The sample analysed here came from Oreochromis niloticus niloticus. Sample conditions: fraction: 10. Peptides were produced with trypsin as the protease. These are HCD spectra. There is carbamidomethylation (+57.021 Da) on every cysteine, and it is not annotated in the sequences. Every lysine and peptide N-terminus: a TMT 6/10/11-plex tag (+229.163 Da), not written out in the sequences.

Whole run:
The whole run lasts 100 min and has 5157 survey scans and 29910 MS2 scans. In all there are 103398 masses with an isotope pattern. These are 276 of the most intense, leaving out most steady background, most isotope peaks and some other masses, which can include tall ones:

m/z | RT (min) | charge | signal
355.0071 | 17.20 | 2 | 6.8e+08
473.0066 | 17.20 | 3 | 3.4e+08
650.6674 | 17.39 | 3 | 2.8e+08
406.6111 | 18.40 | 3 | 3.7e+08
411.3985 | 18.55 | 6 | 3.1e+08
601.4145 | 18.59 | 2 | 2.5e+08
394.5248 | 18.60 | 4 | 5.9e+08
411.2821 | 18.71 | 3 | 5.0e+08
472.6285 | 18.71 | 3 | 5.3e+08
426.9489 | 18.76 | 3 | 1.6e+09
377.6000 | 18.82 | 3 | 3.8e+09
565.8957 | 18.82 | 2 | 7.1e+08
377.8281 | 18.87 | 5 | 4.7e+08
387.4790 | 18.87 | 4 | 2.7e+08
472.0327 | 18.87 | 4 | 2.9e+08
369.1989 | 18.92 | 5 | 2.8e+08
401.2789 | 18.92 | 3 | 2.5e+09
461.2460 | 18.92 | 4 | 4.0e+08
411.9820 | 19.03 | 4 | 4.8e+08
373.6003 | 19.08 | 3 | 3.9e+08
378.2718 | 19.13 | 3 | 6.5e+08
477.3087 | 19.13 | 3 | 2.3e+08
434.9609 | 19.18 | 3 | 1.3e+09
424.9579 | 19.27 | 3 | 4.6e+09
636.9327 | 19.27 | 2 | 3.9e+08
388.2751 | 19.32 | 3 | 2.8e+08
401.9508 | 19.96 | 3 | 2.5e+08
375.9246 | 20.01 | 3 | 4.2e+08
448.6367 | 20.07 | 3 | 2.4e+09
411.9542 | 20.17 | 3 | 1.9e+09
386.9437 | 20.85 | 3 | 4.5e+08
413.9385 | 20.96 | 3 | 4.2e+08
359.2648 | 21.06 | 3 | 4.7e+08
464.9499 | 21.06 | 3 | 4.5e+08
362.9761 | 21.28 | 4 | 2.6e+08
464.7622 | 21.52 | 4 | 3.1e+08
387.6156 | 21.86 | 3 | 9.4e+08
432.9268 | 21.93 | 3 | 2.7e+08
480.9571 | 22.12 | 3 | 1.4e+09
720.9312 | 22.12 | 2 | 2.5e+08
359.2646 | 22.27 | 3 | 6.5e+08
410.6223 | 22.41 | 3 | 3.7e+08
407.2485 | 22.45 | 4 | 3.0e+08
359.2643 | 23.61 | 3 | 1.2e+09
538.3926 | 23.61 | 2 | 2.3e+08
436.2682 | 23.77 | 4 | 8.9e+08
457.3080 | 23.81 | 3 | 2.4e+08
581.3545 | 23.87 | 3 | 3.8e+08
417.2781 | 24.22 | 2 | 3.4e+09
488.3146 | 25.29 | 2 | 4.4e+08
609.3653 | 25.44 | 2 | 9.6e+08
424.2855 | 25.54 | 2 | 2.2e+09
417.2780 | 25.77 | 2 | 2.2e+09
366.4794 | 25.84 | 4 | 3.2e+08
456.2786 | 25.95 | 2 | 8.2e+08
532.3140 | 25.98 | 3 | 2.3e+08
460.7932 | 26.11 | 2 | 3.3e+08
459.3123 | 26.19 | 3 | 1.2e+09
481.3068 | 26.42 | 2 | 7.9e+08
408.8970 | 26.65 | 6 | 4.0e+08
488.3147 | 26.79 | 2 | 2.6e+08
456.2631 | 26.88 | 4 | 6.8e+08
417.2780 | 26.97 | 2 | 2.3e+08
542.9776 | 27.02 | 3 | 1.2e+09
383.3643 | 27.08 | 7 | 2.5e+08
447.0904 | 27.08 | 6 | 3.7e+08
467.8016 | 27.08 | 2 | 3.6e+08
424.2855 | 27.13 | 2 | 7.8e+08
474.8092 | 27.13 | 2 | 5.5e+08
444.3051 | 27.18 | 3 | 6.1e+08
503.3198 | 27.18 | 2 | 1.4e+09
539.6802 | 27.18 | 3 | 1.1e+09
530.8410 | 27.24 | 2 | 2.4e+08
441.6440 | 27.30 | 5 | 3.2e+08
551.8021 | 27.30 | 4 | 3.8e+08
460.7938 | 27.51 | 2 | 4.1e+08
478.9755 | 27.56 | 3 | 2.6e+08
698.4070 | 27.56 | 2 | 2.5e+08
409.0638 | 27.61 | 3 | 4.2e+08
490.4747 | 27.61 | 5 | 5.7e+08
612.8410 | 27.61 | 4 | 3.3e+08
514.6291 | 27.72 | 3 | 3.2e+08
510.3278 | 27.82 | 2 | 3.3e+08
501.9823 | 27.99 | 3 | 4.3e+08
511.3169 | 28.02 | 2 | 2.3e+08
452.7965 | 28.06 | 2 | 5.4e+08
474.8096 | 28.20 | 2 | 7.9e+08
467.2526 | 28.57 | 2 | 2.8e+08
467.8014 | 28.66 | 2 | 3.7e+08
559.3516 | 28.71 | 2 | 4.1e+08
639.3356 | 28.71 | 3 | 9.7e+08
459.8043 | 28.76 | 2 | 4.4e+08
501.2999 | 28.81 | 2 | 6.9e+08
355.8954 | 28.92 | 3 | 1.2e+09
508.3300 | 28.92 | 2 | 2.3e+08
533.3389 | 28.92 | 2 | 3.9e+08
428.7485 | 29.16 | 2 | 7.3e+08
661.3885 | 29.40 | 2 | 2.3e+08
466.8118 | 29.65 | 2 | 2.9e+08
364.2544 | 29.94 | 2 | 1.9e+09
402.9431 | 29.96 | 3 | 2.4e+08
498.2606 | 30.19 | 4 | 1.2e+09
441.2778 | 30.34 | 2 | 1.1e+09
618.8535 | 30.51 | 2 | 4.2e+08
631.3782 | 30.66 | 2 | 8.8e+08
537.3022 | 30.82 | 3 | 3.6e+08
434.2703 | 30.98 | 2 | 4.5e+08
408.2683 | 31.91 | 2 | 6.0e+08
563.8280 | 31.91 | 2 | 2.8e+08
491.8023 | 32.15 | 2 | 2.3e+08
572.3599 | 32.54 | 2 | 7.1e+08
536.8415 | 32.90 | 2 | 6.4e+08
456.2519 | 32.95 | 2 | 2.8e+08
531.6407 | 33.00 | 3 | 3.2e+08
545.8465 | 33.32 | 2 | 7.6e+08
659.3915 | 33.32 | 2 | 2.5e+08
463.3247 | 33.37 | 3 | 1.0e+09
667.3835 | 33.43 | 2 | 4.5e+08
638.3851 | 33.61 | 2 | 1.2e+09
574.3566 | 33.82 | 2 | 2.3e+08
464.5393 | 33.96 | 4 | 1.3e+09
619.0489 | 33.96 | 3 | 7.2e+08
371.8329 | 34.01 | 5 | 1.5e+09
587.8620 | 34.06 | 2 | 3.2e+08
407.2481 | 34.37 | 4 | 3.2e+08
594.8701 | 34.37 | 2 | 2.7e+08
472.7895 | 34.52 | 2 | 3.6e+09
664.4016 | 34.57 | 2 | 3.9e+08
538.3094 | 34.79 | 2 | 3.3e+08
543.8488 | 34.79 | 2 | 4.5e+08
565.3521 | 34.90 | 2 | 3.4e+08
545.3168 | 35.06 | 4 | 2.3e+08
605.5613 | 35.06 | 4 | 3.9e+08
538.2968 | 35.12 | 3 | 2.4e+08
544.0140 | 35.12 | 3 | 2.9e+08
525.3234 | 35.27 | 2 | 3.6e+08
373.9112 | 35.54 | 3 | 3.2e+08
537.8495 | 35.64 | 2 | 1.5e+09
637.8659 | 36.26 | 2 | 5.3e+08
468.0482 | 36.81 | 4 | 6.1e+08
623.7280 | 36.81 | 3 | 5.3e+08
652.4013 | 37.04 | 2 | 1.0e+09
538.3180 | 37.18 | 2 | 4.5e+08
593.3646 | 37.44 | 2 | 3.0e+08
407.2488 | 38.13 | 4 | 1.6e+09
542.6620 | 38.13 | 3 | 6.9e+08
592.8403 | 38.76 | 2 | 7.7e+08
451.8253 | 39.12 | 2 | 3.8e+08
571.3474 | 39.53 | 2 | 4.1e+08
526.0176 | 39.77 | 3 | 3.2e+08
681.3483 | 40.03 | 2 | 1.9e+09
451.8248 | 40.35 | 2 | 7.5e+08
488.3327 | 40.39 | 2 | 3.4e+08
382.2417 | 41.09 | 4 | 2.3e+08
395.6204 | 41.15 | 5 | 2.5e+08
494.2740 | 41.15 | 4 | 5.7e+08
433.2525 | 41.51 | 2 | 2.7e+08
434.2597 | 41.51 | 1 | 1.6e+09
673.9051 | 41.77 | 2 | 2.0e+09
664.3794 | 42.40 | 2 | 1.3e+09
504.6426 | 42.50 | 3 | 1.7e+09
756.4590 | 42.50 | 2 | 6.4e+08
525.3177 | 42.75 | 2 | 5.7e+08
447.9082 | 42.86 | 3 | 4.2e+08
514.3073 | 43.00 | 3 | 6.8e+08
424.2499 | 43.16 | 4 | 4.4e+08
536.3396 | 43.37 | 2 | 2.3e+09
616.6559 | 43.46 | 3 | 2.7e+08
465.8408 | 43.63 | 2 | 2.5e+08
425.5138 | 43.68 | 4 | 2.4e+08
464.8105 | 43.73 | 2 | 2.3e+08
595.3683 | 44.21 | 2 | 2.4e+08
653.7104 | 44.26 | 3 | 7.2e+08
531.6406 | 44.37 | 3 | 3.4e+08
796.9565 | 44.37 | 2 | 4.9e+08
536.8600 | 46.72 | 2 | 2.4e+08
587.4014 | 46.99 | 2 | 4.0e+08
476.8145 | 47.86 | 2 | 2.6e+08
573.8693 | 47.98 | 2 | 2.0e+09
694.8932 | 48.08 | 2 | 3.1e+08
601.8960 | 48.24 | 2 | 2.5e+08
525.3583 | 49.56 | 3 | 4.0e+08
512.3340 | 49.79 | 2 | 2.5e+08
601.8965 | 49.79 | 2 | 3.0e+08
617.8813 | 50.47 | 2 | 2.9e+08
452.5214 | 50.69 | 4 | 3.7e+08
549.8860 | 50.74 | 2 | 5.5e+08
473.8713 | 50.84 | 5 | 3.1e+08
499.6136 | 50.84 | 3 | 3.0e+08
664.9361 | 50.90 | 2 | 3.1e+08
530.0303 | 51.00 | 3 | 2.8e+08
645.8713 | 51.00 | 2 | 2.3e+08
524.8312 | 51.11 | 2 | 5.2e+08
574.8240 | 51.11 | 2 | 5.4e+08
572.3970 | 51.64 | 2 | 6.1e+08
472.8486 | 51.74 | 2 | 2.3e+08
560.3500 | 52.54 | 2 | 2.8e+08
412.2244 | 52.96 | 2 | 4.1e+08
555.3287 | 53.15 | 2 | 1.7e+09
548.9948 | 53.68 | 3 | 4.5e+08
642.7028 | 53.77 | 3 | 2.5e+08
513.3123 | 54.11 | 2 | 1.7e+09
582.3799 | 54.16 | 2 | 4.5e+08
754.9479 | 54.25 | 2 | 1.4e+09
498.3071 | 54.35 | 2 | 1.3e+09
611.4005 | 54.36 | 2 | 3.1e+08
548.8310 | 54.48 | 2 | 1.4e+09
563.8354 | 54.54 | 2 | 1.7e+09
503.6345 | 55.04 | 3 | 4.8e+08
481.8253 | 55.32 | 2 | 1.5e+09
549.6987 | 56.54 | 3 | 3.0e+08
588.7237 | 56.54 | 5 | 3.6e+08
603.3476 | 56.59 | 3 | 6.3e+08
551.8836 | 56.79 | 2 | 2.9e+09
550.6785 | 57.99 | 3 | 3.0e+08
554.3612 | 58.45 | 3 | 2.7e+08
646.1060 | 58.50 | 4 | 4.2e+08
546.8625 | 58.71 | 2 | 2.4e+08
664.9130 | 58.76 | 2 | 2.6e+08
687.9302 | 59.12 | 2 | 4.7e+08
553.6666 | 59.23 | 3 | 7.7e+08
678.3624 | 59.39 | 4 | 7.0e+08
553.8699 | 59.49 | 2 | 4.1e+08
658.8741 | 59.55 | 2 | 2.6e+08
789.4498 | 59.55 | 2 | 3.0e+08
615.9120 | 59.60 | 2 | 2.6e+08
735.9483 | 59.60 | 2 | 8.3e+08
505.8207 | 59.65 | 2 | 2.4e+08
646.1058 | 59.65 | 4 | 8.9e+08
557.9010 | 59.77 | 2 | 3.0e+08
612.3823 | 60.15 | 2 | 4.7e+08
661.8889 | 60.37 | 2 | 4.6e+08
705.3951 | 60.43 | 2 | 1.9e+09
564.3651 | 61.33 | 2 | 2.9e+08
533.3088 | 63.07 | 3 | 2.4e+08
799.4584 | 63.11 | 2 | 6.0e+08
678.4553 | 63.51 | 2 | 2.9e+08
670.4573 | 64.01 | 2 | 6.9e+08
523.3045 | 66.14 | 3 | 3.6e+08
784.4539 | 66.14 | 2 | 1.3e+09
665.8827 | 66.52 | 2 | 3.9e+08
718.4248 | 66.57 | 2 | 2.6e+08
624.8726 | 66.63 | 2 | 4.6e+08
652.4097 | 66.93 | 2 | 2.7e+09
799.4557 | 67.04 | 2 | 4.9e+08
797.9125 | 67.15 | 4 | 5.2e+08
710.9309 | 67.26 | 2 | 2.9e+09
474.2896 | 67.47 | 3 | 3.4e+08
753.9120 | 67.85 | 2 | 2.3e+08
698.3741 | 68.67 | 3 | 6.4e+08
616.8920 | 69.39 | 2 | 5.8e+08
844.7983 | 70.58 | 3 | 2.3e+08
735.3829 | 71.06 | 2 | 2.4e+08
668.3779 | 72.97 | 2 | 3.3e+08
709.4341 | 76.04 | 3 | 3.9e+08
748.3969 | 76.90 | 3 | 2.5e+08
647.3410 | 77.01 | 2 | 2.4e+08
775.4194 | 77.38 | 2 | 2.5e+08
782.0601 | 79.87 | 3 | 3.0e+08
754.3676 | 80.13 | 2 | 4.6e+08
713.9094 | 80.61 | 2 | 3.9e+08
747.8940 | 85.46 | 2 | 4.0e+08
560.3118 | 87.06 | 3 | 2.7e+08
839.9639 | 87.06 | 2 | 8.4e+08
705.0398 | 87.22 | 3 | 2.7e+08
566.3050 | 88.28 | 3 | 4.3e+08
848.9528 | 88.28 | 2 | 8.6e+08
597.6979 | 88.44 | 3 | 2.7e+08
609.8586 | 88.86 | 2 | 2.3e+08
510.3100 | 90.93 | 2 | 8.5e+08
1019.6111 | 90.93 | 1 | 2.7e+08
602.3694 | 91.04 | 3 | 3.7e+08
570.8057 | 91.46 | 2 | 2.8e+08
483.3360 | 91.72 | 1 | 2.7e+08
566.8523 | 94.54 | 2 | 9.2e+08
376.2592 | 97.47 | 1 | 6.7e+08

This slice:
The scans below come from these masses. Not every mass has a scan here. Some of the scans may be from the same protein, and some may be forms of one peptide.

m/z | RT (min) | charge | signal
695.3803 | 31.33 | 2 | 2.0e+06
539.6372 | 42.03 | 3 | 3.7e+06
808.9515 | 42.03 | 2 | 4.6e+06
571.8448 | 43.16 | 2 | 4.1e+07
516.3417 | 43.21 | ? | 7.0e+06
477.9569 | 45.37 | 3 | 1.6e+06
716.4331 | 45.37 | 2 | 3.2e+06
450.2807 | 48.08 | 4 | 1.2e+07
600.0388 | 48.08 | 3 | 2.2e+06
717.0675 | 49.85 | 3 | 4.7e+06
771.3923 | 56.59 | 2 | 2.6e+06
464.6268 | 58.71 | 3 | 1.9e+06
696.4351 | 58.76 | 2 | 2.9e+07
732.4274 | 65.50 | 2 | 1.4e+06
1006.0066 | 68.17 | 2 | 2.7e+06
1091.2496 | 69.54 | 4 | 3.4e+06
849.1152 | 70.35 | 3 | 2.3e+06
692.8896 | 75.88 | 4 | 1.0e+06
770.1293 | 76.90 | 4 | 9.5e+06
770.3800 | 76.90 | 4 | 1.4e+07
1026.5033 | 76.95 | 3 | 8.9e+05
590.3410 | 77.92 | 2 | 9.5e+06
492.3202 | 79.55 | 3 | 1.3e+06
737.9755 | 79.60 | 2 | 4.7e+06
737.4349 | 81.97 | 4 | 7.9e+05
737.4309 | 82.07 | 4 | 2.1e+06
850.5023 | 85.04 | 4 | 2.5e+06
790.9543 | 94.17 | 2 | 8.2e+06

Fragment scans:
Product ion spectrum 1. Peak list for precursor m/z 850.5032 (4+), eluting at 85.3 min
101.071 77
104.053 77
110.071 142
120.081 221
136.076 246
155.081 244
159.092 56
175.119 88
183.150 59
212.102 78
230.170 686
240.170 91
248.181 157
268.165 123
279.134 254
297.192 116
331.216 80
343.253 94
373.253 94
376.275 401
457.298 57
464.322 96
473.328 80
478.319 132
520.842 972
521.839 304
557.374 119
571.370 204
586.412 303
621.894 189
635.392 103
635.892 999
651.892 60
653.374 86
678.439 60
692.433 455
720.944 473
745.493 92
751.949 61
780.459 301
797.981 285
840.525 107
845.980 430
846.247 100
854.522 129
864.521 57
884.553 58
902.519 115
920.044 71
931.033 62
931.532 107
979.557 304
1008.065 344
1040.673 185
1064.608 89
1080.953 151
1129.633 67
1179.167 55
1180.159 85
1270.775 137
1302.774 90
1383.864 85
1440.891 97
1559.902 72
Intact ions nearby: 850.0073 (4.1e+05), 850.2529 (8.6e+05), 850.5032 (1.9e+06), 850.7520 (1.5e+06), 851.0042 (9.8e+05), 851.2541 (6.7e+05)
What each peak is:
y1 +K 376.28
y3 +PL 586.41
y7 1040.67
y7(2+) 520.84
y9 +FD 1302.77
y9(2+) 651.89
y11(2+) +SI 751.95
y12 +G 1559.90
y12(2+) 780.46
y13(2+) +M 845.98
y14(2+) +I 902.52
y15(2+) +G 931.03
y16(2+) +P 979.56
y16(3+) 653.37
y17(2+) +G 1008.07
y18(2+) +L 1064.61
b1 +T 331.22
b3 +GK 745.49
b3(2+) 373.25
b5(2+) +PL 478.32
b6(2+) +S 521.84
b7(2+) +V 571.37
b8 +E 1270.78
b8(2+) 635.89
b9 +L 1383.86
b9(2+) 692.43
b10 +G 1440.89
b10(2+) 720.94
b12(2+) +PG 797.98
b13(2+) +I 854.52
b14(2+) +M 920.04
internal GP 155.08
internal GPG 212.10
internal LGP 268.17
imm Q 101.07
imm M 104.05
imm F 120.08
whole tag 230.17
y15(2+) M+1 931.53
Peptide call: TGKPLSVELGPGIMGSIFDGIQRPLK at M+1, probability 0.99
From: H(+)-transporting two-sector ATPase (ATP6V1A, I3JC86)

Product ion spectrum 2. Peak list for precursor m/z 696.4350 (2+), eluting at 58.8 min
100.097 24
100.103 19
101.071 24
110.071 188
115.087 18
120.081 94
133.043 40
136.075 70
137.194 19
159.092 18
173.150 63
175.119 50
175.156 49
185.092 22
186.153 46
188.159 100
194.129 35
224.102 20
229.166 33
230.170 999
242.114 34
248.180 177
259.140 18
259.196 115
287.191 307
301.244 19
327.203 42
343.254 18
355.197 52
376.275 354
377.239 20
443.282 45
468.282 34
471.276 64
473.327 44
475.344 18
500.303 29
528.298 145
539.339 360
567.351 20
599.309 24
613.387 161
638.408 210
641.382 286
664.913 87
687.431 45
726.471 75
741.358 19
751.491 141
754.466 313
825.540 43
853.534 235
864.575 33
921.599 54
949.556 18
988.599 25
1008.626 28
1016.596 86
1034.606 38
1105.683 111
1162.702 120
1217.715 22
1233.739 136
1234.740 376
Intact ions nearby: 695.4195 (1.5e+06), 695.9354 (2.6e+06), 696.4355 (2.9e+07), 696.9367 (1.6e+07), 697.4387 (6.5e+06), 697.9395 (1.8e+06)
What each peak is:
y1 +K 376.28
y2 +Y 539.34
y3 +V 638.41
y4 +L 751.49
y5 +L 864.58
y6 +G 921.60
y7 +S 1008.63
y8 +P 1105.68
b1 +G 287.19
b3 +PS 471.28
b4 +G 528.30
b5 +L 641.38
b6 +L 754.47
b7 +V 853.53
b8 +Y 1016.60
a1 259.20
a3 443.28
a4 500.30
a5 613.39
a6 726.47
a7 825.54
a8 988.60
precursor-H2O(2+) 687.43
internal PS 185.09
internal PSG-H2O 224.10
internal PSG 242.11
internal PSGL 355.20
internal PSGLL 468.28
internal PSGLLV 567.35
imm Y 136.08
whole tag 230.17
Peptide call: GPSGLLVYK, probability 0.99
From: NADH-cytochrome b5 reductase (SYT10, A0A669EFW9)

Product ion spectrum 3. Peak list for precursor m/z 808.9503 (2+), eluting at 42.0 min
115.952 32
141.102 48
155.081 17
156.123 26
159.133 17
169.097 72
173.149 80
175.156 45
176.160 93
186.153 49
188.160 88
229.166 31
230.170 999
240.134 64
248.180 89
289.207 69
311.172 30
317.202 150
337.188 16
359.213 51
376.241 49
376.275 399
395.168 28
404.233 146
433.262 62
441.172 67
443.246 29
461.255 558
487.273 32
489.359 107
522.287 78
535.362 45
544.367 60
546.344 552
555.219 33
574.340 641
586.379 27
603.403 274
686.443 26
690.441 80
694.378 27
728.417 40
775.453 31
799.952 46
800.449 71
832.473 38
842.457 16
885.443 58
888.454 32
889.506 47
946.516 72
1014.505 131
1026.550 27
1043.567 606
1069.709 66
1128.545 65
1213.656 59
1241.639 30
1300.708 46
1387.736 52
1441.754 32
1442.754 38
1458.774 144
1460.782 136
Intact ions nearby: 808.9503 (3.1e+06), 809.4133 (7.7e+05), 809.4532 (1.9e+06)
What each peak is:
y1 +K 376.28
y2 +L 489.36
y3 +N 603.40
y5 +GD 775.45
y6 +G 832.47
y8 +GG 946.52
y9 +P 1043.57
y9(2+) 522.29
y12 +SGL 1300.71
b1 +S 317.20
b2 +S 404.23
b3 +G 461.26
b4 +L 574.34
b6 +PG 728.42
b8 +GG 842.46
b10 +GD 1014.51
b11 +N 1128.55
b12 +L 1241.64
y3-NH3 586.38
y9-NH3 1026.55
b3-H2O 443.25
a1 289.21
a2 376.24
a3 433.26
a4 546.34
precursor-H2O(2+) 799.95
internal PG 155.08
internal PGGGGD 441.17
whole tag 230.17
precursor-H2O(2+) M+1 800.45
Peptide call: SSGLPGGGGDNLK, probability 0.99
From: Apoptosis-inducing factor 1, mitochondrial (AIFM1, I3K501)

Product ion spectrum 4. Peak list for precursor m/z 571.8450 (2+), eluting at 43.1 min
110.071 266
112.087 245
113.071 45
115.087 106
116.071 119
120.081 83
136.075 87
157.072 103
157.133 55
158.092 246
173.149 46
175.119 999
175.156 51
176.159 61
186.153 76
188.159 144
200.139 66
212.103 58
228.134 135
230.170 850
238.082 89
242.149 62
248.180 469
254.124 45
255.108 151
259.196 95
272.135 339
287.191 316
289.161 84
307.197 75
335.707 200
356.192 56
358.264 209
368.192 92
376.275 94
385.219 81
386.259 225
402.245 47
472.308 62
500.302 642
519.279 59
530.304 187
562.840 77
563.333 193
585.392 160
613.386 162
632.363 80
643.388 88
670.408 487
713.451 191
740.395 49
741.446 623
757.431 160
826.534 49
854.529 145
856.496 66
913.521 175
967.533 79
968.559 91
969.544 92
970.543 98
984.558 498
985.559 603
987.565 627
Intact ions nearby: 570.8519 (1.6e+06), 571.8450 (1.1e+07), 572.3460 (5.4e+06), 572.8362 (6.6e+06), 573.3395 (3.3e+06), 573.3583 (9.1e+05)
What each peak is:
y1 +R 175.12
y2 +N 289.16
y3 +L 402.25
y5 +GA 530.30
y6 +I 643.39
y7 +N 757.43
y8 +V 856.50
b1 +G 287.19
b2 +V 386.26
b3 +N 500.30
b4 +I 613.39
b5 +G 670.41
b6 +A 741.45
b7 +L 854.53
y1-NH3 158.09
y2-NH3 272.14
y3-NH3 385.22
a1 259.20
a2 358.26
a3 472.31
a4 585.39
a6 713.45
a7 826.53
precursor-H2O(2+) 562.84
precursor-NH3(2+) 563.33
internal NI-CO 200.14
internal NI 228.13
internal IGA 242.15
internal NIGA 356.19
imm R-NH3 112.09
whole tag 230.17
Peptide call: GVNIGALNR, probability 0.99
From: H(+)-transporting two-sector ATPase (ATP6V1A, I3JC86)

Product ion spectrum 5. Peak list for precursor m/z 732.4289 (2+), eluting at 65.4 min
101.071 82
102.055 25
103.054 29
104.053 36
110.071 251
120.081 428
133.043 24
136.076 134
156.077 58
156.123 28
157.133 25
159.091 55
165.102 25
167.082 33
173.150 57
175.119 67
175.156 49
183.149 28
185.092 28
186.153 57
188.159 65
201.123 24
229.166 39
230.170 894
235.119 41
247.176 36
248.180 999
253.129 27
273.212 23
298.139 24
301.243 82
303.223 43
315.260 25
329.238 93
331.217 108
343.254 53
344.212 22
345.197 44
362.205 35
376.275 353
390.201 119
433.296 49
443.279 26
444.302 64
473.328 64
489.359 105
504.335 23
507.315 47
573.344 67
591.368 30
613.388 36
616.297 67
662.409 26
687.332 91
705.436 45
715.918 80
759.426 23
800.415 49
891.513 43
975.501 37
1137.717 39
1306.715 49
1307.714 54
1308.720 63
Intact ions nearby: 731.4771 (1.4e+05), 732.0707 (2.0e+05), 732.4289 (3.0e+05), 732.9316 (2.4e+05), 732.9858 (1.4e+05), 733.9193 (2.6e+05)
What each peak is:
y1 +K 376.28
y2 +L 489.36
y4 +SE 705.44
y5 +W 891.51
b1 +T 331.22
b2 +I 444.30
b3 +E 573.34
b4 +W 759.43
b6 +SE 975.50
y4-H2O(2+) 344.21
a1 303.22
imm E 102.06
imm W 159.09
whole tag 230.17
Peptide call: TIEWSELK, probability 0.99
From: exo-alpha-sialidase (neu3d, A0A024FS29)

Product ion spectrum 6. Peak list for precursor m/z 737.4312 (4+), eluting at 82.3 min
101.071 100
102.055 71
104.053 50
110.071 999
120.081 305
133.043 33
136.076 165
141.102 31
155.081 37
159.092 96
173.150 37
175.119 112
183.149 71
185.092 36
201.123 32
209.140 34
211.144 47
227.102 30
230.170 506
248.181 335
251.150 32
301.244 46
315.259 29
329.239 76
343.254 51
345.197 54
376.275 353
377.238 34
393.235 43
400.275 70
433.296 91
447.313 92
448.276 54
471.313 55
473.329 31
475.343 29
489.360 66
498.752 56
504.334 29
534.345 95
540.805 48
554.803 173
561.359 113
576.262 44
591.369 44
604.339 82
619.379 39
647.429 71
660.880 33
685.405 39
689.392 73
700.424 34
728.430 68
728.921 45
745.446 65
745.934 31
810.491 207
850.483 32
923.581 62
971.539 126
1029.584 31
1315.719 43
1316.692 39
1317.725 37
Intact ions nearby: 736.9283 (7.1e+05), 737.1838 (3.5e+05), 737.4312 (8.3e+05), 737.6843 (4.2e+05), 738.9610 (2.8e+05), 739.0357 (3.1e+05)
What each peak is:
y1 +K 376.28
y2 +A 447.31
y3 +S 534.35
y4 +L 647.43
y5 +Y 810.49
y6 +I 923.58
y11(2+) 728.43
b1 +F 377.24
b2 +A 448.28
b3 +L 561.36
b5 +PS 745.45
b7 +PE 971.54
b8(2+) +H 554.80
b9(2+) +V 604.34
b10(2+) +L 660.88
b11(2+) +G 689.39
b12(2+) +L 745.93
internal LP-CO 183.15
internal PS 185.09
internal LS 201.12
internal LP 211.14
internal PE 227.10
internal HI 251.15
imm Q 101.07
imm E 102.06
imm H 110.07
imm F 120.08
imm Y 136.08
whole tag 230.17
Peptide call: FALPSPEHVLGLPIGQHIYLSAK at M+1, probability 0.98
From: NADH-cytochrome b5 reductase (SYT10, A0A669EFW9)

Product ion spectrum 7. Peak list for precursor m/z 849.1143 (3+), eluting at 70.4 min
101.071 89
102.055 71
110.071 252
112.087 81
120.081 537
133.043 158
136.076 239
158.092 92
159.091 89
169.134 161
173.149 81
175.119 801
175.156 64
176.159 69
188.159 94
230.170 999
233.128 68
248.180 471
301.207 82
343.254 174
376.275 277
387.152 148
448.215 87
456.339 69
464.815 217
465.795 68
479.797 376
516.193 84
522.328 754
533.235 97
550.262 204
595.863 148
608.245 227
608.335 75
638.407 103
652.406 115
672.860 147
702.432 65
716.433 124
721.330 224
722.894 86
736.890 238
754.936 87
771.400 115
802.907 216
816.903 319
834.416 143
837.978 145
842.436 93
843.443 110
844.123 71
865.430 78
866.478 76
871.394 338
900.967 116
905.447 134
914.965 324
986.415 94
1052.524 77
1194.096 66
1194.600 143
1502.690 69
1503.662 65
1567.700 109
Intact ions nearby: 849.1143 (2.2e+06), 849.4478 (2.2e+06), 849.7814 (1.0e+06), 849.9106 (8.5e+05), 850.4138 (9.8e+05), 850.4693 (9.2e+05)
What each peak is:
y1 +R 175.12
y4 +PYD 550.26
y7 +GYT 871.39
y8 +N[+0.9840] 986.42
y12 1502.69
b1 +L 343.25
b2 +I 456.34
b4(2+) +KD 464.82
b5(2+) +D 522.33
b6(2+) +F 595.86
b7(2+) +L 652.41
b8(2+) +Q 716.43
b10(2+) +QN[+0.9840] 837.98
y1-NH3 158.09
y4-NH3 533.24
precursor-NH3(3+) 843.44
imm Q 101.07
imm R-NH3 112.09
imm F 120.08
imm Y 136.08
whole tag 230.17
Peptide call: LIKDDFLQQN[+0.9840]GYTPYDR, probability 0.99
From: H(+)-transporting two-sector ATPase (ATP6V1A, I3JC86)

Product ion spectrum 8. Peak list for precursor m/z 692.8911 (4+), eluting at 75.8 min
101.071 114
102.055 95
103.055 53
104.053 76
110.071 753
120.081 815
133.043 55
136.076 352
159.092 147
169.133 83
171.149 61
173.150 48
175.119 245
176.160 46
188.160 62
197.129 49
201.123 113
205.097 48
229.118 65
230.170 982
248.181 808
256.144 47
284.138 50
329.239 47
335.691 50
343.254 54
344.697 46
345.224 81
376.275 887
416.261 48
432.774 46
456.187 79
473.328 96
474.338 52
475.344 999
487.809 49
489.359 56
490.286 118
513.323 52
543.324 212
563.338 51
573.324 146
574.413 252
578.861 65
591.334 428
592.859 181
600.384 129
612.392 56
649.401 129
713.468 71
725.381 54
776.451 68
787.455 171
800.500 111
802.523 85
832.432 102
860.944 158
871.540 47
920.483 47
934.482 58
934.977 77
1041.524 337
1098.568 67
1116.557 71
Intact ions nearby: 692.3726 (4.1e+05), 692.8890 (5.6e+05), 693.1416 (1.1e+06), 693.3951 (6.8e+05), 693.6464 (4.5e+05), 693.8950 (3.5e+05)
What each peak is:
y1 +K 376.28
y2 +V 475.34
y3 +V 574.41
y5 +DL 802.52
b2 +PY 490.29
b3 +T 591.33
b5 +PV 787.46
b11(2+) 832.43
b12(2+) +G 860.94
b13(2+) +F 934.48
b15(2+) +VD 1041.52
b3-H2O 573.32
a3 563.34
internal PV-CO 169.13
internal PV 197.13
internal DL-CO 201.12
internal GF 205.10
internal DL 229.12
imm F 120.08
imm Y 136.08
whole tag 230.17
b13(2+) M+1 934.98
Peptide call: PYTPVSSDDDKGFVDLVVK, probability 0.99
From: NADH-cytochrome b5 reductase (SYT10, A0A669EFW9)

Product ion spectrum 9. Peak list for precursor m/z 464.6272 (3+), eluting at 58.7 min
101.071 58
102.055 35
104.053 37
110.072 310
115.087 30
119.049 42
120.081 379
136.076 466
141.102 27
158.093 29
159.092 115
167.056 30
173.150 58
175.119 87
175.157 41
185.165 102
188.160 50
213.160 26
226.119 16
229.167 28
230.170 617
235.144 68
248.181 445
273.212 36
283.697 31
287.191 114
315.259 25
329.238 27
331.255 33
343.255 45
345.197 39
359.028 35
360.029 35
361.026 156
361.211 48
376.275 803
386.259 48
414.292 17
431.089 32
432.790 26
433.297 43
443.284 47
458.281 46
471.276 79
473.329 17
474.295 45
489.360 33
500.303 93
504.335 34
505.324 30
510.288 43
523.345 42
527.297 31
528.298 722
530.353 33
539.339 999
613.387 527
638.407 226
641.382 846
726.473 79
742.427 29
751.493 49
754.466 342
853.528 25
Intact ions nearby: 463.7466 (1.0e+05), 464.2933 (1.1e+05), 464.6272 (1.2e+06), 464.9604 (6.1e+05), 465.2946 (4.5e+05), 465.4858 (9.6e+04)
The same neutral mass as scan 2, in a different charge state and at about the same time. Shared peaks include that scan's b4, b5, b6, b7, y1, y2, y3 and y4.
What each peak is:
y1 +K 376.28
y2 +Y 539.34
y3 +V 638.41
y4 +L 751.49
y5(2+) +L 432.79
b1 +G 287.19
b3 +PS 471.28
b4 +G 528.30
b5 +L 641.38
b6 +L 754.47
b7 +V 853.53
b4-H2O 510.29
a3 443.28
a4 500.30
a5 613.39
a6 726.47
internal LV-CO 185.17
internal LV 213.16
imm Y 136.08
whole tag 230.17
Peptide call: GPSGLLVYK, probability 0.99
From: NADH-cytochrome b5 reductase (SYT10, A0A669EFW9)

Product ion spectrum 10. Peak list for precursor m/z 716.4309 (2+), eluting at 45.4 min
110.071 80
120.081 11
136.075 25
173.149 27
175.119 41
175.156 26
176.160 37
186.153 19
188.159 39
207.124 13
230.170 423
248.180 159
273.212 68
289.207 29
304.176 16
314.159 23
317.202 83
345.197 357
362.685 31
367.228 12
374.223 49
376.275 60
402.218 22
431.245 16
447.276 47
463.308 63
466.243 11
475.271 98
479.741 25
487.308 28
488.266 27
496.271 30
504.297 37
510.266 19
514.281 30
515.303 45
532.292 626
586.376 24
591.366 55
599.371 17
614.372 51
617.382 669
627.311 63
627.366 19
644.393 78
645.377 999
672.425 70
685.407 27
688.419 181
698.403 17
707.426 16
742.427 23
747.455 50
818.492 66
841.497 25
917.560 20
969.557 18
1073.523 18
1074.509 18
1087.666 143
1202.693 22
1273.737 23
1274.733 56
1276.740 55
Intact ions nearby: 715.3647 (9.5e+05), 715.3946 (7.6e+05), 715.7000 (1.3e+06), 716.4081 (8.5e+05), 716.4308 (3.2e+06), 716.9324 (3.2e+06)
What each peak is:
y1 +K 376.28
y2 +S 463.31
y3 +Q 591.37
y5 +GV 747.46
y6 +A 818.49
y7 +V 917.56
y9 +GL 1087.67
b1 +N[+0.9840] 345.20
b2 +G 402.22
b3 +L 515.30
b4 +V 614.37
b5 +A 685.41
b6 +G 742.43
b7 +V 841.50
b8 +Q 969.56
y4-H2O 672.43
a1 317.20
a2 374.22
a3 487.31
a4 586.38
precursor-H2O(2+) 707.43
whole tag 230.17
Peptide call: N[+0.9840]GLVAGVQSK, probability 0.99
From: NME/NM23 family member 7 (NME7, A0A669DUU1)

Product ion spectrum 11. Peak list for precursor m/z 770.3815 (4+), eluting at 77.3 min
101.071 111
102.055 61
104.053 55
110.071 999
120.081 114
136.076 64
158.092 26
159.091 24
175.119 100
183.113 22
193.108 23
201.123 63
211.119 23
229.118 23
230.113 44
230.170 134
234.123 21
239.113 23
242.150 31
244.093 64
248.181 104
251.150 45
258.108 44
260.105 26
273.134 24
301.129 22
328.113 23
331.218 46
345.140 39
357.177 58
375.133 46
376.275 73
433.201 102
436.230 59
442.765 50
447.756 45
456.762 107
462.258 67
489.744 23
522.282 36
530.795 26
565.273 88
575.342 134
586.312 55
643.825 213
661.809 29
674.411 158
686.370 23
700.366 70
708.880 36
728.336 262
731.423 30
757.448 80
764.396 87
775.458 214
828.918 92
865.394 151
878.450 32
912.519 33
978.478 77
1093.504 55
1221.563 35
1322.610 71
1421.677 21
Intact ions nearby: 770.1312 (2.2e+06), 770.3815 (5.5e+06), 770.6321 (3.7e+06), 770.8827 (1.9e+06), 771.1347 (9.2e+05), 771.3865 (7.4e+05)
What each peak is:
y1 +R 175.12
y3 +NF 436.23
y4 +E 565.27
y5 +Y 728.34
y6 +H 865.39
y6(2+) 433.20
y7 +L 978.48
y7(2+) 489.74
y8 +D 1093.50
y9 +Q 1221.56
y10 +T 1322.61
y10(2+) 661.81
y11 +V 1421.68
b1 +T 331.22
b2 +M 462.26
b3 +L 575.34
b4 +V 674.41
b5 +T 775.46
b6 +H 912.52
b6(2+) 456.76
b7(2+) +M 522.28
b8(2+) +Q 586.31
b9(2+) +D 643.83
b10(2+) +L 700.37
b11(2+) +Q 764.40
b12(2+) +E 828.92
b13(2+) +V 878.45
y1-NH3 158.09
b5-H2O 757.45
b6-H2O(2+) 447.76
internal VT-H2O 183.11
internal VT 201.12
internal TH-CO 211.12
internal DL 229.12
internal TQ 230.11
internal TH 239.11
internal LQ 242.15
internal QD 244.09
internal LH 251.15
internal QE 258.11
internal MQ 260.11
internal HY-CO 273.13
internal HY 301.13
internal TQD 345.14
internal QDL 357.18
internal MQD 375.13
imm Q 101.07
imm E 102.06
imm M 104.05
imm H 110.07
imm F 120.08
imm Y 136.08
whole tag 230.17
Peptide call: TMLVTHMQDLQEVTQDLHYENFR at M+1, probability 0.99
From: Septin (zgc:63587, A0A669DS30)

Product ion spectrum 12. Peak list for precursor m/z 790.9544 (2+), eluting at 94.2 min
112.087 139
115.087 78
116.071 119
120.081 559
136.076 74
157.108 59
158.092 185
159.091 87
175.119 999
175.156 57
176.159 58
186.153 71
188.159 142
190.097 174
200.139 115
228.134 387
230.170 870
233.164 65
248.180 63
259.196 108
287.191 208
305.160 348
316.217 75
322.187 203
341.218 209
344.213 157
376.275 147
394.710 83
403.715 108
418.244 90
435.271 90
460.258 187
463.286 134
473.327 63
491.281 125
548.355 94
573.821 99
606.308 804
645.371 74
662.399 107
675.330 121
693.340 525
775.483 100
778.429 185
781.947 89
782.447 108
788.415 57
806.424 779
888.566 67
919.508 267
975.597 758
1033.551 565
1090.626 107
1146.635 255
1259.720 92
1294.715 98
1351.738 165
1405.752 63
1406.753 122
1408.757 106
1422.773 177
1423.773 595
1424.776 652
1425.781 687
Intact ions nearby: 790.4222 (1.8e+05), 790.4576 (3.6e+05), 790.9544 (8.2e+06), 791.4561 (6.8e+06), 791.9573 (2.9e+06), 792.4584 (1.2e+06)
What each peak is:
y1 +R 175.12
y2 +F 322.19
y3 +I 435.27
y4 +L 548.36
y5 +N 662.40
y6 +I 775.48
y7 +I 888.57
y8 +S 975.60
y9 +D 1090.63
y11 +GF 1294.72
b1 +G 287.19
b2 +G 344.21
b3 +F 491.28
b4 +D 606.31
b5 +S 693.34
b6 +I 806.42
b7 +I 919.51
b8 +N 1033.55
b9 +L 1146.64
b10 +I 1259.72
y1-H2O 157.11
y1-NH3 158.09
y2-NH3 305.16
y3-NH3 418.24
y5-NH3 645.37
b5-H2O 675.33
b6-H2O 788.42
a1 259.20
a2 316.22
a3 463.29
a6 778.43
precursor-H2O(2+) 781.95
precursor-NH3(2+) 782.45
internal IN-CO 200.14
internal IN 228.13
internal IIN 341.22
imm R-NH3 112.09
imm F 120.08
whole tag 230.17
Peptide call: GGFDSIINLIFR, probability 0.99
From: NADH-cytochrome b5 reductase (SYT10, A0A669EFW9)

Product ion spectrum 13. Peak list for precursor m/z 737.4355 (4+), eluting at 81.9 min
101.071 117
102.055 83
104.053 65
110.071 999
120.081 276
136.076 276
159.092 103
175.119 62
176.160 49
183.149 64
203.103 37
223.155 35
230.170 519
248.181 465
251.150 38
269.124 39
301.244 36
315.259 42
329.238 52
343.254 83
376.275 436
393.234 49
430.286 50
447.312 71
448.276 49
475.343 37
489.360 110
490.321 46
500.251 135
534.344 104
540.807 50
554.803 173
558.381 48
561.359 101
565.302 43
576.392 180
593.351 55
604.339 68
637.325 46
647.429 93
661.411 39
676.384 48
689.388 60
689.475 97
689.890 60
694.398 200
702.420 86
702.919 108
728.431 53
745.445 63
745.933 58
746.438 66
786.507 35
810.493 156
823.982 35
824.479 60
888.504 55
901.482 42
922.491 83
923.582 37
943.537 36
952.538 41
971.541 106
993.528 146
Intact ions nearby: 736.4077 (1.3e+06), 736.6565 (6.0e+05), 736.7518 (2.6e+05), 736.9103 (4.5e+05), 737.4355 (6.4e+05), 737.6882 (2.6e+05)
What each peak is:
y1 +K 376.28
y2 +A 447.31
y3 +S 534.34
y4 +L 647.43
y5 +Y 810.49
y6 +I 923.58
y11(2+) 728.43
b2 +FA 448.28
b3 +L 561.36
b5 +PS 745.45
b7 +PE 971.54
b8(2+) +H 554.80
b9(2+) +V 604.34
b11(2+) +LG 689.39
b12(2+) +L 745.93
b16(2+) 943.54
y2-NH3 430.29
internal HI-CO 223.16
internal HI 251.15
imm Q 101.07
imm E 102.06
imm H 110.07
imm F 120.08
imm Y 136.08
whole tag 230.17
b11(2+) M+1 689.89
b12(2+) M+1 746.44
Peptide call: FALPSPEHVLGLPIGQHIYLSAK at M+1, probability 0.99
From: NADH-cytochrome b5 reductase (SYT10, A0A669EFW9)

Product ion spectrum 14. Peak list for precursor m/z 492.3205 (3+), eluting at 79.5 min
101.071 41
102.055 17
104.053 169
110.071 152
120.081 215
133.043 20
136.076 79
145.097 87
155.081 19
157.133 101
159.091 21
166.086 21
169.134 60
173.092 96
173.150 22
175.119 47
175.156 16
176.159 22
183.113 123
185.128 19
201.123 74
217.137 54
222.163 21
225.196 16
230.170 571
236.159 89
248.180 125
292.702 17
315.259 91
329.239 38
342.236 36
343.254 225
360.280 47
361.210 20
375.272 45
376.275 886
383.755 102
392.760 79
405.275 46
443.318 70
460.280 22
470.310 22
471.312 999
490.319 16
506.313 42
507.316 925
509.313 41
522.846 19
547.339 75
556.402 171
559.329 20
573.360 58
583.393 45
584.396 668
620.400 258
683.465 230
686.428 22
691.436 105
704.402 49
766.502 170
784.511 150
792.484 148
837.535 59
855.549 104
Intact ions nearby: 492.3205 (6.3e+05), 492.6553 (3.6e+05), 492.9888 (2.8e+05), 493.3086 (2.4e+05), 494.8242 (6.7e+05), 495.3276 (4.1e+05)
What each peak is:
y1 +K 376.28
y2 +M 507.32
y3 +I 620.40
y4 +A 691.44
y5 +T 792.48
b1 +L 343.25
b2 +Q 471.31
b3 +I 584.40
b4 +V 683.47
b5 +T 784.51
b6 +A 855.55
b5-H2O 766.50
b6-H2O 837.54
a1 315.26
a2 443.32
a3 556.40
internal TA-CO 145.10
internal TA-H2O 155.08
internal AI-CO 157.13
internal TA 173.09
internal VT-H2O 183.11
internal AI 185.13
internal VT 201.12
imm Q 101.07
imm M 104.05
whole tag 230.17
Peptide call: LQIVTAIMK, probability 0.99
From: NADH-cytochrome b5 reductase (SYT10, A0A669EFW9)

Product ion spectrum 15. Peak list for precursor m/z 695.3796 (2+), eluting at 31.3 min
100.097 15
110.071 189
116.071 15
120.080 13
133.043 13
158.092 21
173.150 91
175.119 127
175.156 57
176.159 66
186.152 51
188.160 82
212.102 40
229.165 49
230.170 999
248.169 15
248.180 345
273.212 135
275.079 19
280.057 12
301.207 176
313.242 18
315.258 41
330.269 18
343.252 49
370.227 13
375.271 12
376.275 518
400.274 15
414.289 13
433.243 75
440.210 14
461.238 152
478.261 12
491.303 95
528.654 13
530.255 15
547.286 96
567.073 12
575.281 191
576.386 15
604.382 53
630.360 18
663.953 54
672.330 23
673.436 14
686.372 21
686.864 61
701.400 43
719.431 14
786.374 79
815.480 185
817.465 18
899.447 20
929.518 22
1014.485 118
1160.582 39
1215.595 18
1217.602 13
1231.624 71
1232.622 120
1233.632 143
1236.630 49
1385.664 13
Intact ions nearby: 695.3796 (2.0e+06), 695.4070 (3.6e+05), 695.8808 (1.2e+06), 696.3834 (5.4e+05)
What each peak is:
y1 +K 376.28
y2 +D 491.30
y3 +L 604.38
y5 +PN 815.48
y6 +N 929.52
b1 +A 301.21
b2 +C 461.24
b3 +N 575.28
b4 +P 672.33
b5 +N 786.37
b6 +L 899.45
b7 +D 1014.49
y4-NH3 701.40
a1 273.21
a2 433.24
a3 547.29
precursor-H2O(2+) 686.37
precursor-NH3(2+) 686.86
internal NP 212.10
internal CN 275.08
internal PNLD 440.21
imm C(cam) 133.04
whole tag 230.17
Peptide call: ACNPNLDK, probability 0.99
From: NADH-cytochrome b5 reductase (SYT10, A0A669EFW9)

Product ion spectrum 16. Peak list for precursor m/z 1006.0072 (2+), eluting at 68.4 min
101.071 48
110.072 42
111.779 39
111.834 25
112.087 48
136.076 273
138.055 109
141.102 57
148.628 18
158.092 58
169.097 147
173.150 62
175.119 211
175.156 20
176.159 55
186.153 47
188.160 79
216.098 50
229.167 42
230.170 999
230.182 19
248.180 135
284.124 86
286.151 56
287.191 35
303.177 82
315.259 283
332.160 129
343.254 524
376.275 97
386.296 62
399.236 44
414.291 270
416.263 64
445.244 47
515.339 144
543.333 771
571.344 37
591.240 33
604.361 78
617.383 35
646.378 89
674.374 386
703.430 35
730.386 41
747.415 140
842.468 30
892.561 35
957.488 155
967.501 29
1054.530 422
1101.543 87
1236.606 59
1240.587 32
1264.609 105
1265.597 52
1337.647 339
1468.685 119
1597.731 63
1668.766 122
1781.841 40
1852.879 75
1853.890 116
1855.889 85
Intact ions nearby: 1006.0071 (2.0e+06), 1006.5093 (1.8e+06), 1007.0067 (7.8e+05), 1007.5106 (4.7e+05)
What each peak is:
y1 +R 175.12
y3 +GA 303.18
y4 +L 416.26
y7 +PAY 747.42
y9 +GY 967.50
y10 +S 1054.53
y12 +AD 1240.59
y13 +P 1337.65
y14 +M 1468.69
y15 +E 1597.73
y16 +A 1668.77
b1 +L 343.25
b2 +A 414.29
b3 +E 543.33
b4 +M 674.37
b6 +PA 842.47
b7 +D 957.49
b9 +SG 1101.54
b10 +Y 1264.61
y1-NH3 158.09
y3-NH3 286.15
y4-NH3 399.24
y7-NH3 730.39
a1 315.26
a2 386.30
a3 515.34
a4 646.38
a10 1236.61
internal PA-CO 141.10
internal PA 169.10
internal PAD 284.12
internal YPA 332.16
internal PAYL 445.24
internal PADSGY 591.24
imm R-NH3 112.09
imm Y 136.08
whole tag 230.17
Peptide call: LAEMPADSGYPAYLGAR, probability 0.99
From: H(+)-transporting two-sector ATPase (ATP6V1A, I3JC86)

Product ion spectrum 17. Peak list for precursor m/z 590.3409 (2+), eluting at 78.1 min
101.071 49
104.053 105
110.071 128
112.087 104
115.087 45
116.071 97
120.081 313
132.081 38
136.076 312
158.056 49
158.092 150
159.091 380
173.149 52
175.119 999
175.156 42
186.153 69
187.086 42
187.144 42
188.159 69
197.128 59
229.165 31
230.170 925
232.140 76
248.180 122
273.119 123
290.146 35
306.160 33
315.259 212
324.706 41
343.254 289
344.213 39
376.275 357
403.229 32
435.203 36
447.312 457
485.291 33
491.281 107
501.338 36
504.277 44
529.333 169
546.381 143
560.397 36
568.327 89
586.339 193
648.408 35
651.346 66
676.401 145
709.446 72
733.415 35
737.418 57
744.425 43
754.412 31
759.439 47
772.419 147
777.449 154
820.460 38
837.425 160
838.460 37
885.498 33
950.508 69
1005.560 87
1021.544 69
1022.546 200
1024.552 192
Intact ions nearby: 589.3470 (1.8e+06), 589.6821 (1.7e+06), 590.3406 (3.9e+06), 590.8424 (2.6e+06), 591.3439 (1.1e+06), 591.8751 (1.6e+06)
What each peak is:
y1 +R 175.12
y2 +D 290.15
y3 +I 403.23
y4 +T 504.28
y5 +F 651.35
y6 +W 837.43
b1 +L 343.25
b2 +W 529.33
b3 +F 676.40
b4 +T 777.45
b6 +ID 1005.56
y1-NH3 158.09
y2-NH3 273.12
b4-H2O 759.44
a1 315.26
a2 501.34
a3 648.41
internal WFT 435.20
imm R-NH3 112.09
imm F 120.08
imm W 159.09
whole tag 230.17
Peptide call: LWFTIDR, probability 0.99
From: NADH-cytochrome b5 reductase (SYT10, A0A669EFW9)

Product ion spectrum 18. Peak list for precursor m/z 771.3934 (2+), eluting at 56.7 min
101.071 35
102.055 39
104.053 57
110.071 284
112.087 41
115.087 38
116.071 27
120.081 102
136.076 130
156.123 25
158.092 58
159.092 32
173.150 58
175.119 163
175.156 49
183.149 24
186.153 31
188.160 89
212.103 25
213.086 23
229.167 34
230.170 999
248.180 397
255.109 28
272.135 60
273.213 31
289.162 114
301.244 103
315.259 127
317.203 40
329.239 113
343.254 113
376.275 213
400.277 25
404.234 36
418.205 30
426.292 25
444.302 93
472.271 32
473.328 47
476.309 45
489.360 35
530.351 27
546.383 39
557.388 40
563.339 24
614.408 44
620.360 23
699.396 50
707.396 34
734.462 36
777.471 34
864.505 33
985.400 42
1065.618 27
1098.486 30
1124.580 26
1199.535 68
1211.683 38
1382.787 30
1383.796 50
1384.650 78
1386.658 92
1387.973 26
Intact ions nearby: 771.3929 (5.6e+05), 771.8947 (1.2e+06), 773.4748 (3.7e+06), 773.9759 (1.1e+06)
What each peak is:
y1 +R 175.12
y2 +N 289.16
y3 +E 418.21
y8 985.40
y9 +I 1098.49
y10 +T 1199.54
b1 +L 343.25
b2 +T 444.30
b3 +I 557.39
b4 +G 614.41
b5 +Y 777.47
b6 +S 864.51
b8 +ME 1124.58
y1-NH3 158.09
y2-NH3 272.14
b2-H2O 426.29
a1 315.26
imm E 102.06
imm M 104.05
imm R-NH3 112.09
imm Y 136.08
whole tag 230.17
Peptide call: LTIGYSMEENR, probability 0.99
From: Extended synaptotagmin 1 (ESYT1, A0A669BGE3)
Likely also present: VFSGSVSTGLK (2+, m/z 770.46): y1 376.28, b2 476.31, y2 489.36, y3 546.38, b3 563.34, b4 620.36, b5 707.40, y5 734.46, y10 1211.68

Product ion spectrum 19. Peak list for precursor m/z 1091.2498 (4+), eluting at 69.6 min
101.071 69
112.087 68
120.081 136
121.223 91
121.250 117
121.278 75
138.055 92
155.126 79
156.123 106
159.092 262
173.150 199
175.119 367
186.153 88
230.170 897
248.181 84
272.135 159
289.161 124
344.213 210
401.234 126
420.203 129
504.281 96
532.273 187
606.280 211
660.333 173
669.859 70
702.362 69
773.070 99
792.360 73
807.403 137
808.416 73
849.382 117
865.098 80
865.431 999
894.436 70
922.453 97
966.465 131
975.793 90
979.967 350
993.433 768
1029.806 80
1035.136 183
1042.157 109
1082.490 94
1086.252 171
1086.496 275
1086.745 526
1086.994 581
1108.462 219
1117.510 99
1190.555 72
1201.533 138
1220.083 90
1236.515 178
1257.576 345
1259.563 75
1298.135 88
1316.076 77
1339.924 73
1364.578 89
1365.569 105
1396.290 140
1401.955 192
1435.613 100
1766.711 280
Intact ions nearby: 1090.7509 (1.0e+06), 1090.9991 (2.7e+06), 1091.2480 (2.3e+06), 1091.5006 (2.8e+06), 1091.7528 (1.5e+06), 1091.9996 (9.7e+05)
What each peak is: none made
Peptide call: no confident match

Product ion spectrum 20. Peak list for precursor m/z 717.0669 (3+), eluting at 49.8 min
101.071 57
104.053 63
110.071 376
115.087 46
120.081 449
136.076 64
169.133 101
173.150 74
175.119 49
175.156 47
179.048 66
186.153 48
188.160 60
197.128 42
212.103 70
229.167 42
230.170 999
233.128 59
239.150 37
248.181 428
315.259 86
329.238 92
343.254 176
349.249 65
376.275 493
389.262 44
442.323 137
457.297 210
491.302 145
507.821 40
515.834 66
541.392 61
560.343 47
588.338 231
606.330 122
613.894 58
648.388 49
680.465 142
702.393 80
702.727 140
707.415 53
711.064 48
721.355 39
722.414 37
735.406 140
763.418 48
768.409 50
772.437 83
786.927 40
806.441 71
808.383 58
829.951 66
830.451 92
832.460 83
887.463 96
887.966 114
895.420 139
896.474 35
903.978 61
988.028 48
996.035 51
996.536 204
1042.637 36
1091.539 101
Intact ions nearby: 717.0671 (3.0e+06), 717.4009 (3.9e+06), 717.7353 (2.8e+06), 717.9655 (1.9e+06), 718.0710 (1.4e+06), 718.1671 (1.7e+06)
What each peak is:
y1 +K 376.28
y2 +D 491.30
y3 +D 606.33
y4 +D 721.36
y5 +S 808.38
y6 +S 895.42
y8 +PV 1091.54
y14(2+) 903.98
b1 +L 343.25
b2 +V 442.32
b3 +V 541.39
b4(2+) +R 349.25
b12(2+) 772.44
b13(2+) +D 829.95
b14(2+) +D 887.46
b4-NH3 680.47
b5-NH3(2+) 389.26
a1 315.26
precursor-H2O(3+) 711.06
imm Y 136.08
whole tag 230.17
b13(2+) M+1 830.45
b14(2+) M+1 887.97
Peptide call: LVVRPYTPVSSDDDK, probability 0.99
From: NADH-cytochrome b5 reductase (SYT10, A0A669EFW9)
Likely also present: VQMFAPNADQMHVVNHCEGKPTEEK (5+, m/z 717.57): b2 457.30, b3 588.34, b4 735.41, b5 806.44, y5 832.46

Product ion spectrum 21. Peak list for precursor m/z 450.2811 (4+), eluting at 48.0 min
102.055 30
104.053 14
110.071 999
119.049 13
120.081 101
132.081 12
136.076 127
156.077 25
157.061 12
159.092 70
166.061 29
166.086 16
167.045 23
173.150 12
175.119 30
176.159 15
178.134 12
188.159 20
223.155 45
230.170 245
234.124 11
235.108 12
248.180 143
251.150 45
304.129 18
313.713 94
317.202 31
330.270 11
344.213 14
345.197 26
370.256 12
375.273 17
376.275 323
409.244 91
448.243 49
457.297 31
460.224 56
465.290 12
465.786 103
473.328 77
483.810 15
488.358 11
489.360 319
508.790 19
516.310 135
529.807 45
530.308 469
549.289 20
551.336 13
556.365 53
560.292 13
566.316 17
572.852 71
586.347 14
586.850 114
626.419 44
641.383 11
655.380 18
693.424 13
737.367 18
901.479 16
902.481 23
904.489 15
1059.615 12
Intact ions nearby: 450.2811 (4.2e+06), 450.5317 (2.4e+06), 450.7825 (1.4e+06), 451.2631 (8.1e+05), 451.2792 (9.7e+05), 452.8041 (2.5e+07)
What each peak is:
y1 +K 376.28
y2 +L 489.36
y3 +H 626.42
y3(2+) 313.71
y4(2+) +I 370.26
b1 +D 345.20
b2 +D 460.22
b3(2+) +K 409.24
b4(2+) +L 465.79
b5 +E 1059.62
b5(2+) 530.31
b6(2+) +I 586.85
b7(2+) +H 655.38
a1 317.20
internal IH-CO 223.16
internal IH 251.15
imm E 102.06
imm H 110.07
whole tag 230.17
Peptide call: DDKLEIHLK, probability 0.99
From: Apoptosis-inducing factor 1, mitochondrial (AIFM1, I3K501)

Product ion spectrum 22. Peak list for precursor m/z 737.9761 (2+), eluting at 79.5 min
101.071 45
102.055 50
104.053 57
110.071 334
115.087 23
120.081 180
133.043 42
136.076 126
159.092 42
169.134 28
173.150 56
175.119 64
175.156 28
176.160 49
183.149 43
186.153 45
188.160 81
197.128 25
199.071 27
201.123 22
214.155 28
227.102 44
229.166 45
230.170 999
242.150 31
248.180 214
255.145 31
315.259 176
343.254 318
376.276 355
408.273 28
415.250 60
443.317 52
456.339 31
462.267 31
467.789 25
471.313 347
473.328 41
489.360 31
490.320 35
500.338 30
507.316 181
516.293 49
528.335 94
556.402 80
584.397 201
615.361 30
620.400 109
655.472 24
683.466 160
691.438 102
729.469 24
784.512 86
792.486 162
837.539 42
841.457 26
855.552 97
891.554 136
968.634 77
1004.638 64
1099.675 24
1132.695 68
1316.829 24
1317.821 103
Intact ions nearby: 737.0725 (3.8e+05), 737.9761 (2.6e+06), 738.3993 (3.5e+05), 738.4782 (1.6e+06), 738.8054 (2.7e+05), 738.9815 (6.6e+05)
Same neutral mass as scan 14, at another charge and at about the same time. The peaks in common include that scan's b4, b5, b6, y1, y2, y3, y4 and y5.
What each peak is:
y1 +K 376.28
y2 +M 507.32
y3 +I 620.40
y4 +A 691.44
y5 +T 792.49
y6 +V 891.55
y7 +I 1004.64
y8 +Q 1132.70
b1 +L 343.25
b2 +Q 471.31
b3 +I 584.40
b4 +V 683.47
b5 +T 784.51
b6 +A 855.55
b7 +I 968.63
b8 +M 1099.68
b6-H2O 837.54
a1 315.26
a2 443.32
a3 556.40
a4 655.47
precursor-NH3(2+) 729.47
internal VT 201.12
internal QI-CO 214.16
internal QI 242.15
imm Q 101.07
imm M 104.05
whole tag 230.17
Peptide call: LQIVTAIMK, probability 0.99
From: NADH-cytochrome b5 reductase (SYT10, A0A669EFW9)

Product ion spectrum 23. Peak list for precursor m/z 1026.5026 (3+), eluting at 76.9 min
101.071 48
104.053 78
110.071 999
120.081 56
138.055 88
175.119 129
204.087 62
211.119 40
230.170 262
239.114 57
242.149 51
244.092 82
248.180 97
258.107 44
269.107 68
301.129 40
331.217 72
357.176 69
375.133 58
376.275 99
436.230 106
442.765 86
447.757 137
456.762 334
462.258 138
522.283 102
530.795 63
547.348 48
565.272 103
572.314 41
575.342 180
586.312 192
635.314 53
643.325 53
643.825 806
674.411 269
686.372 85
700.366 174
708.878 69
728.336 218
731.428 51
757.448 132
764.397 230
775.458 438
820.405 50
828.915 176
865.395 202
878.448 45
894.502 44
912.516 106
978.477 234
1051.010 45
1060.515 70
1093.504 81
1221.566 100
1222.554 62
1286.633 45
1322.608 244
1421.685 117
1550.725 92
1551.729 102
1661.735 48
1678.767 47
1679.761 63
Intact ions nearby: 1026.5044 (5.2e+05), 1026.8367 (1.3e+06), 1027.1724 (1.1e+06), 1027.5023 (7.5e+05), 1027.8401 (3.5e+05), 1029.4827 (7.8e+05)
What each peak is:
y1 +R 175.12
y3 +NF 436.23
y4 +E 565.27
y5 +Y 728.34
y6 +H 865.40
y7 +L 978.48
y8 +D 1093.50
y9 +Q 1221.57
y10 +T 1322.61
y11 +V 1421.69
y12 +E 1550.73
y13 +Q 1678.77
b1 +T 331.22
b2 +M 462.26
b3 +L 575.34
b4 +V 674.41
b5 +T 775.46
b6 +H 912.52
b6(2+) 456.76
b7(2+) +M 522.28
b8(2+) +Q 586.31
b9 +D 1286.63
b9(2+) 643.83
b10(2+) +L 700.37
b11(2+) +Q 764.40
b12(2+) +E 828.92
b13(2+) +V 878.45
b5-H2O 757.45
b6-H2O 894.50
b6-H2O(2+) 447.76
b9-NH3(2+) 635.31
b12-NH3(2+) 820.41
a3 547.35
internal TH-CO 211.12
internal TH 239.11
internal LQ 242.15
internal QD 244.09
internal QE 258.11
internal HM 269.11
internal HY 301.13
internal QDL 357.18
internal MQD 375.13
imm Q 101.07
imm M 104.05
imm H 110.07
imm F 120.08
whole tag 230.17
y12 M+1 1551.73
y13 M+1 1679.76
Peptide call: TMLVTHMQDLQEVTQDLHYENFR, probability 0.99
From: Septin (zgc:63587, A0A669DS30)

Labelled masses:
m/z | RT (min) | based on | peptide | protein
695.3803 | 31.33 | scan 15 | ACNPNLDK | SYT10
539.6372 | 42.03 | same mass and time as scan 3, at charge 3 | SSGLPGGGGDNLK | AIFM1
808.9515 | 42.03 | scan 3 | SSGLPGGGGDNLK | AIFM1
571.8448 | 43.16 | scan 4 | GVNIGALNR | ATP6V1A
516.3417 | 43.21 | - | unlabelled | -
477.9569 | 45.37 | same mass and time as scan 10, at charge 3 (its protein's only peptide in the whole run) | N[+0.9840]GLVAGVQSK | NME7 (rests on one peptide)
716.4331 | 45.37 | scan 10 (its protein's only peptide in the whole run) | N[+0.9840]GLVAGVQSK | NME7 (rests on one peptide)
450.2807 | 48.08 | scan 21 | DDKLEIHLK | AIFM1
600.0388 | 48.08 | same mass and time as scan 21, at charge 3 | DDKLEIHLK | AIFM1
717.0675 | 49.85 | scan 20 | LVVRPYTPVSSDDDK | SYT10
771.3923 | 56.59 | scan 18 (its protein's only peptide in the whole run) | LTIGYSMEENR | ESYT1 (rests on one peptide)
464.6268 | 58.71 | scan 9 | GPSGLLVYK | SYT10
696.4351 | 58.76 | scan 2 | GPSGLLVYK | SYT10
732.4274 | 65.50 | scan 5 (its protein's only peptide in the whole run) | TIEWSELK | neu3d (rests on one peptide)
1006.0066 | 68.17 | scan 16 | LAEMPADSGYPAYLGAR | ATP6V1A
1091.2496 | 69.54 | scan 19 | unlabelled | -
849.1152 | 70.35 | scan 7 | LIKDDFLQQN[+0.9840]GYTPYDR | ATP6V1A
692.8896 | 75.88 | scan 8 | PYTPVSSDDDKGFVDLVVK | SYT10
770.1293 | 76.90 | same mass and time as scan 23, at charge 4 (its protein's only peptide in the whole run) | TMLVTHMQDLQEVTQDLHYENFR | Septin (A0A669DS30) (rests on one peptide)
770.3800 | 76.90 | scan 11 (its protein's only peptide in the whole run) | TMLVTHMQDLQEVTQDLHYENFR at M+1 | Septin (A0A669DS30) (rests on one peptide)
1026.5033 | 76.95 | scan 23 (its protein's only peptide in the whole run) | TMLVTHMQDLQEVTQDLHYENFR | Septin (A0A669DS30) (rests on one peptide)
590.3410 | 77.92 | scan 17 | LWFTIDR | SYT10
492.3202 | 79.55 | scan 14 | LQIVTAIMK | SYT10
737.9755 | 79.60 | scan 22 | LQIVTAIMK | SYT10
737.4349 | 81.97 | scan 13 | FALPSPEHVLGLPIGQHIYLSAK at M+1 | SYT10
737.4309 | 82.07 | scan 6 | FALPSPEHVLGLPIGQHIYLSAK at M+1 | SYT10
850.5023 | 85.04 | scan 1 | TGKPLSVELGPGIMGSIFDGIQRPLK at M+1 | ATP6V1A
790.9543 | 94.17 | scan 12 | GGFDSIINLIFR | SYT10

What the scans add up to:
- Scans 1, 4, 7 and 16: 4 peptides of H(+)-transporting two-sector ATPase (ATP6V1A, I3JC86). These scans cover residues 83-108, 122-130, 366-382 and 515-531 of its 618 residues.
- Scans 2, 6, 8, 9, 12, 13, 14, 15, 17, 20 and 22: 8 peptides of NADH-cytochrome b5 reductase (SYT10, A0A669EFW9). These scans cover residues 18-29, 67-89, 94-116, 149-157, 193-201, 240-246 and 288-295 of its 306 residues.
- Scans 3 and 21: 2 peptides of Apoptosis-inducing factor 1, mitochondrial (AIFM1, I3K501). These scans cover residues 46-58 and 416-424 of its 650 residues.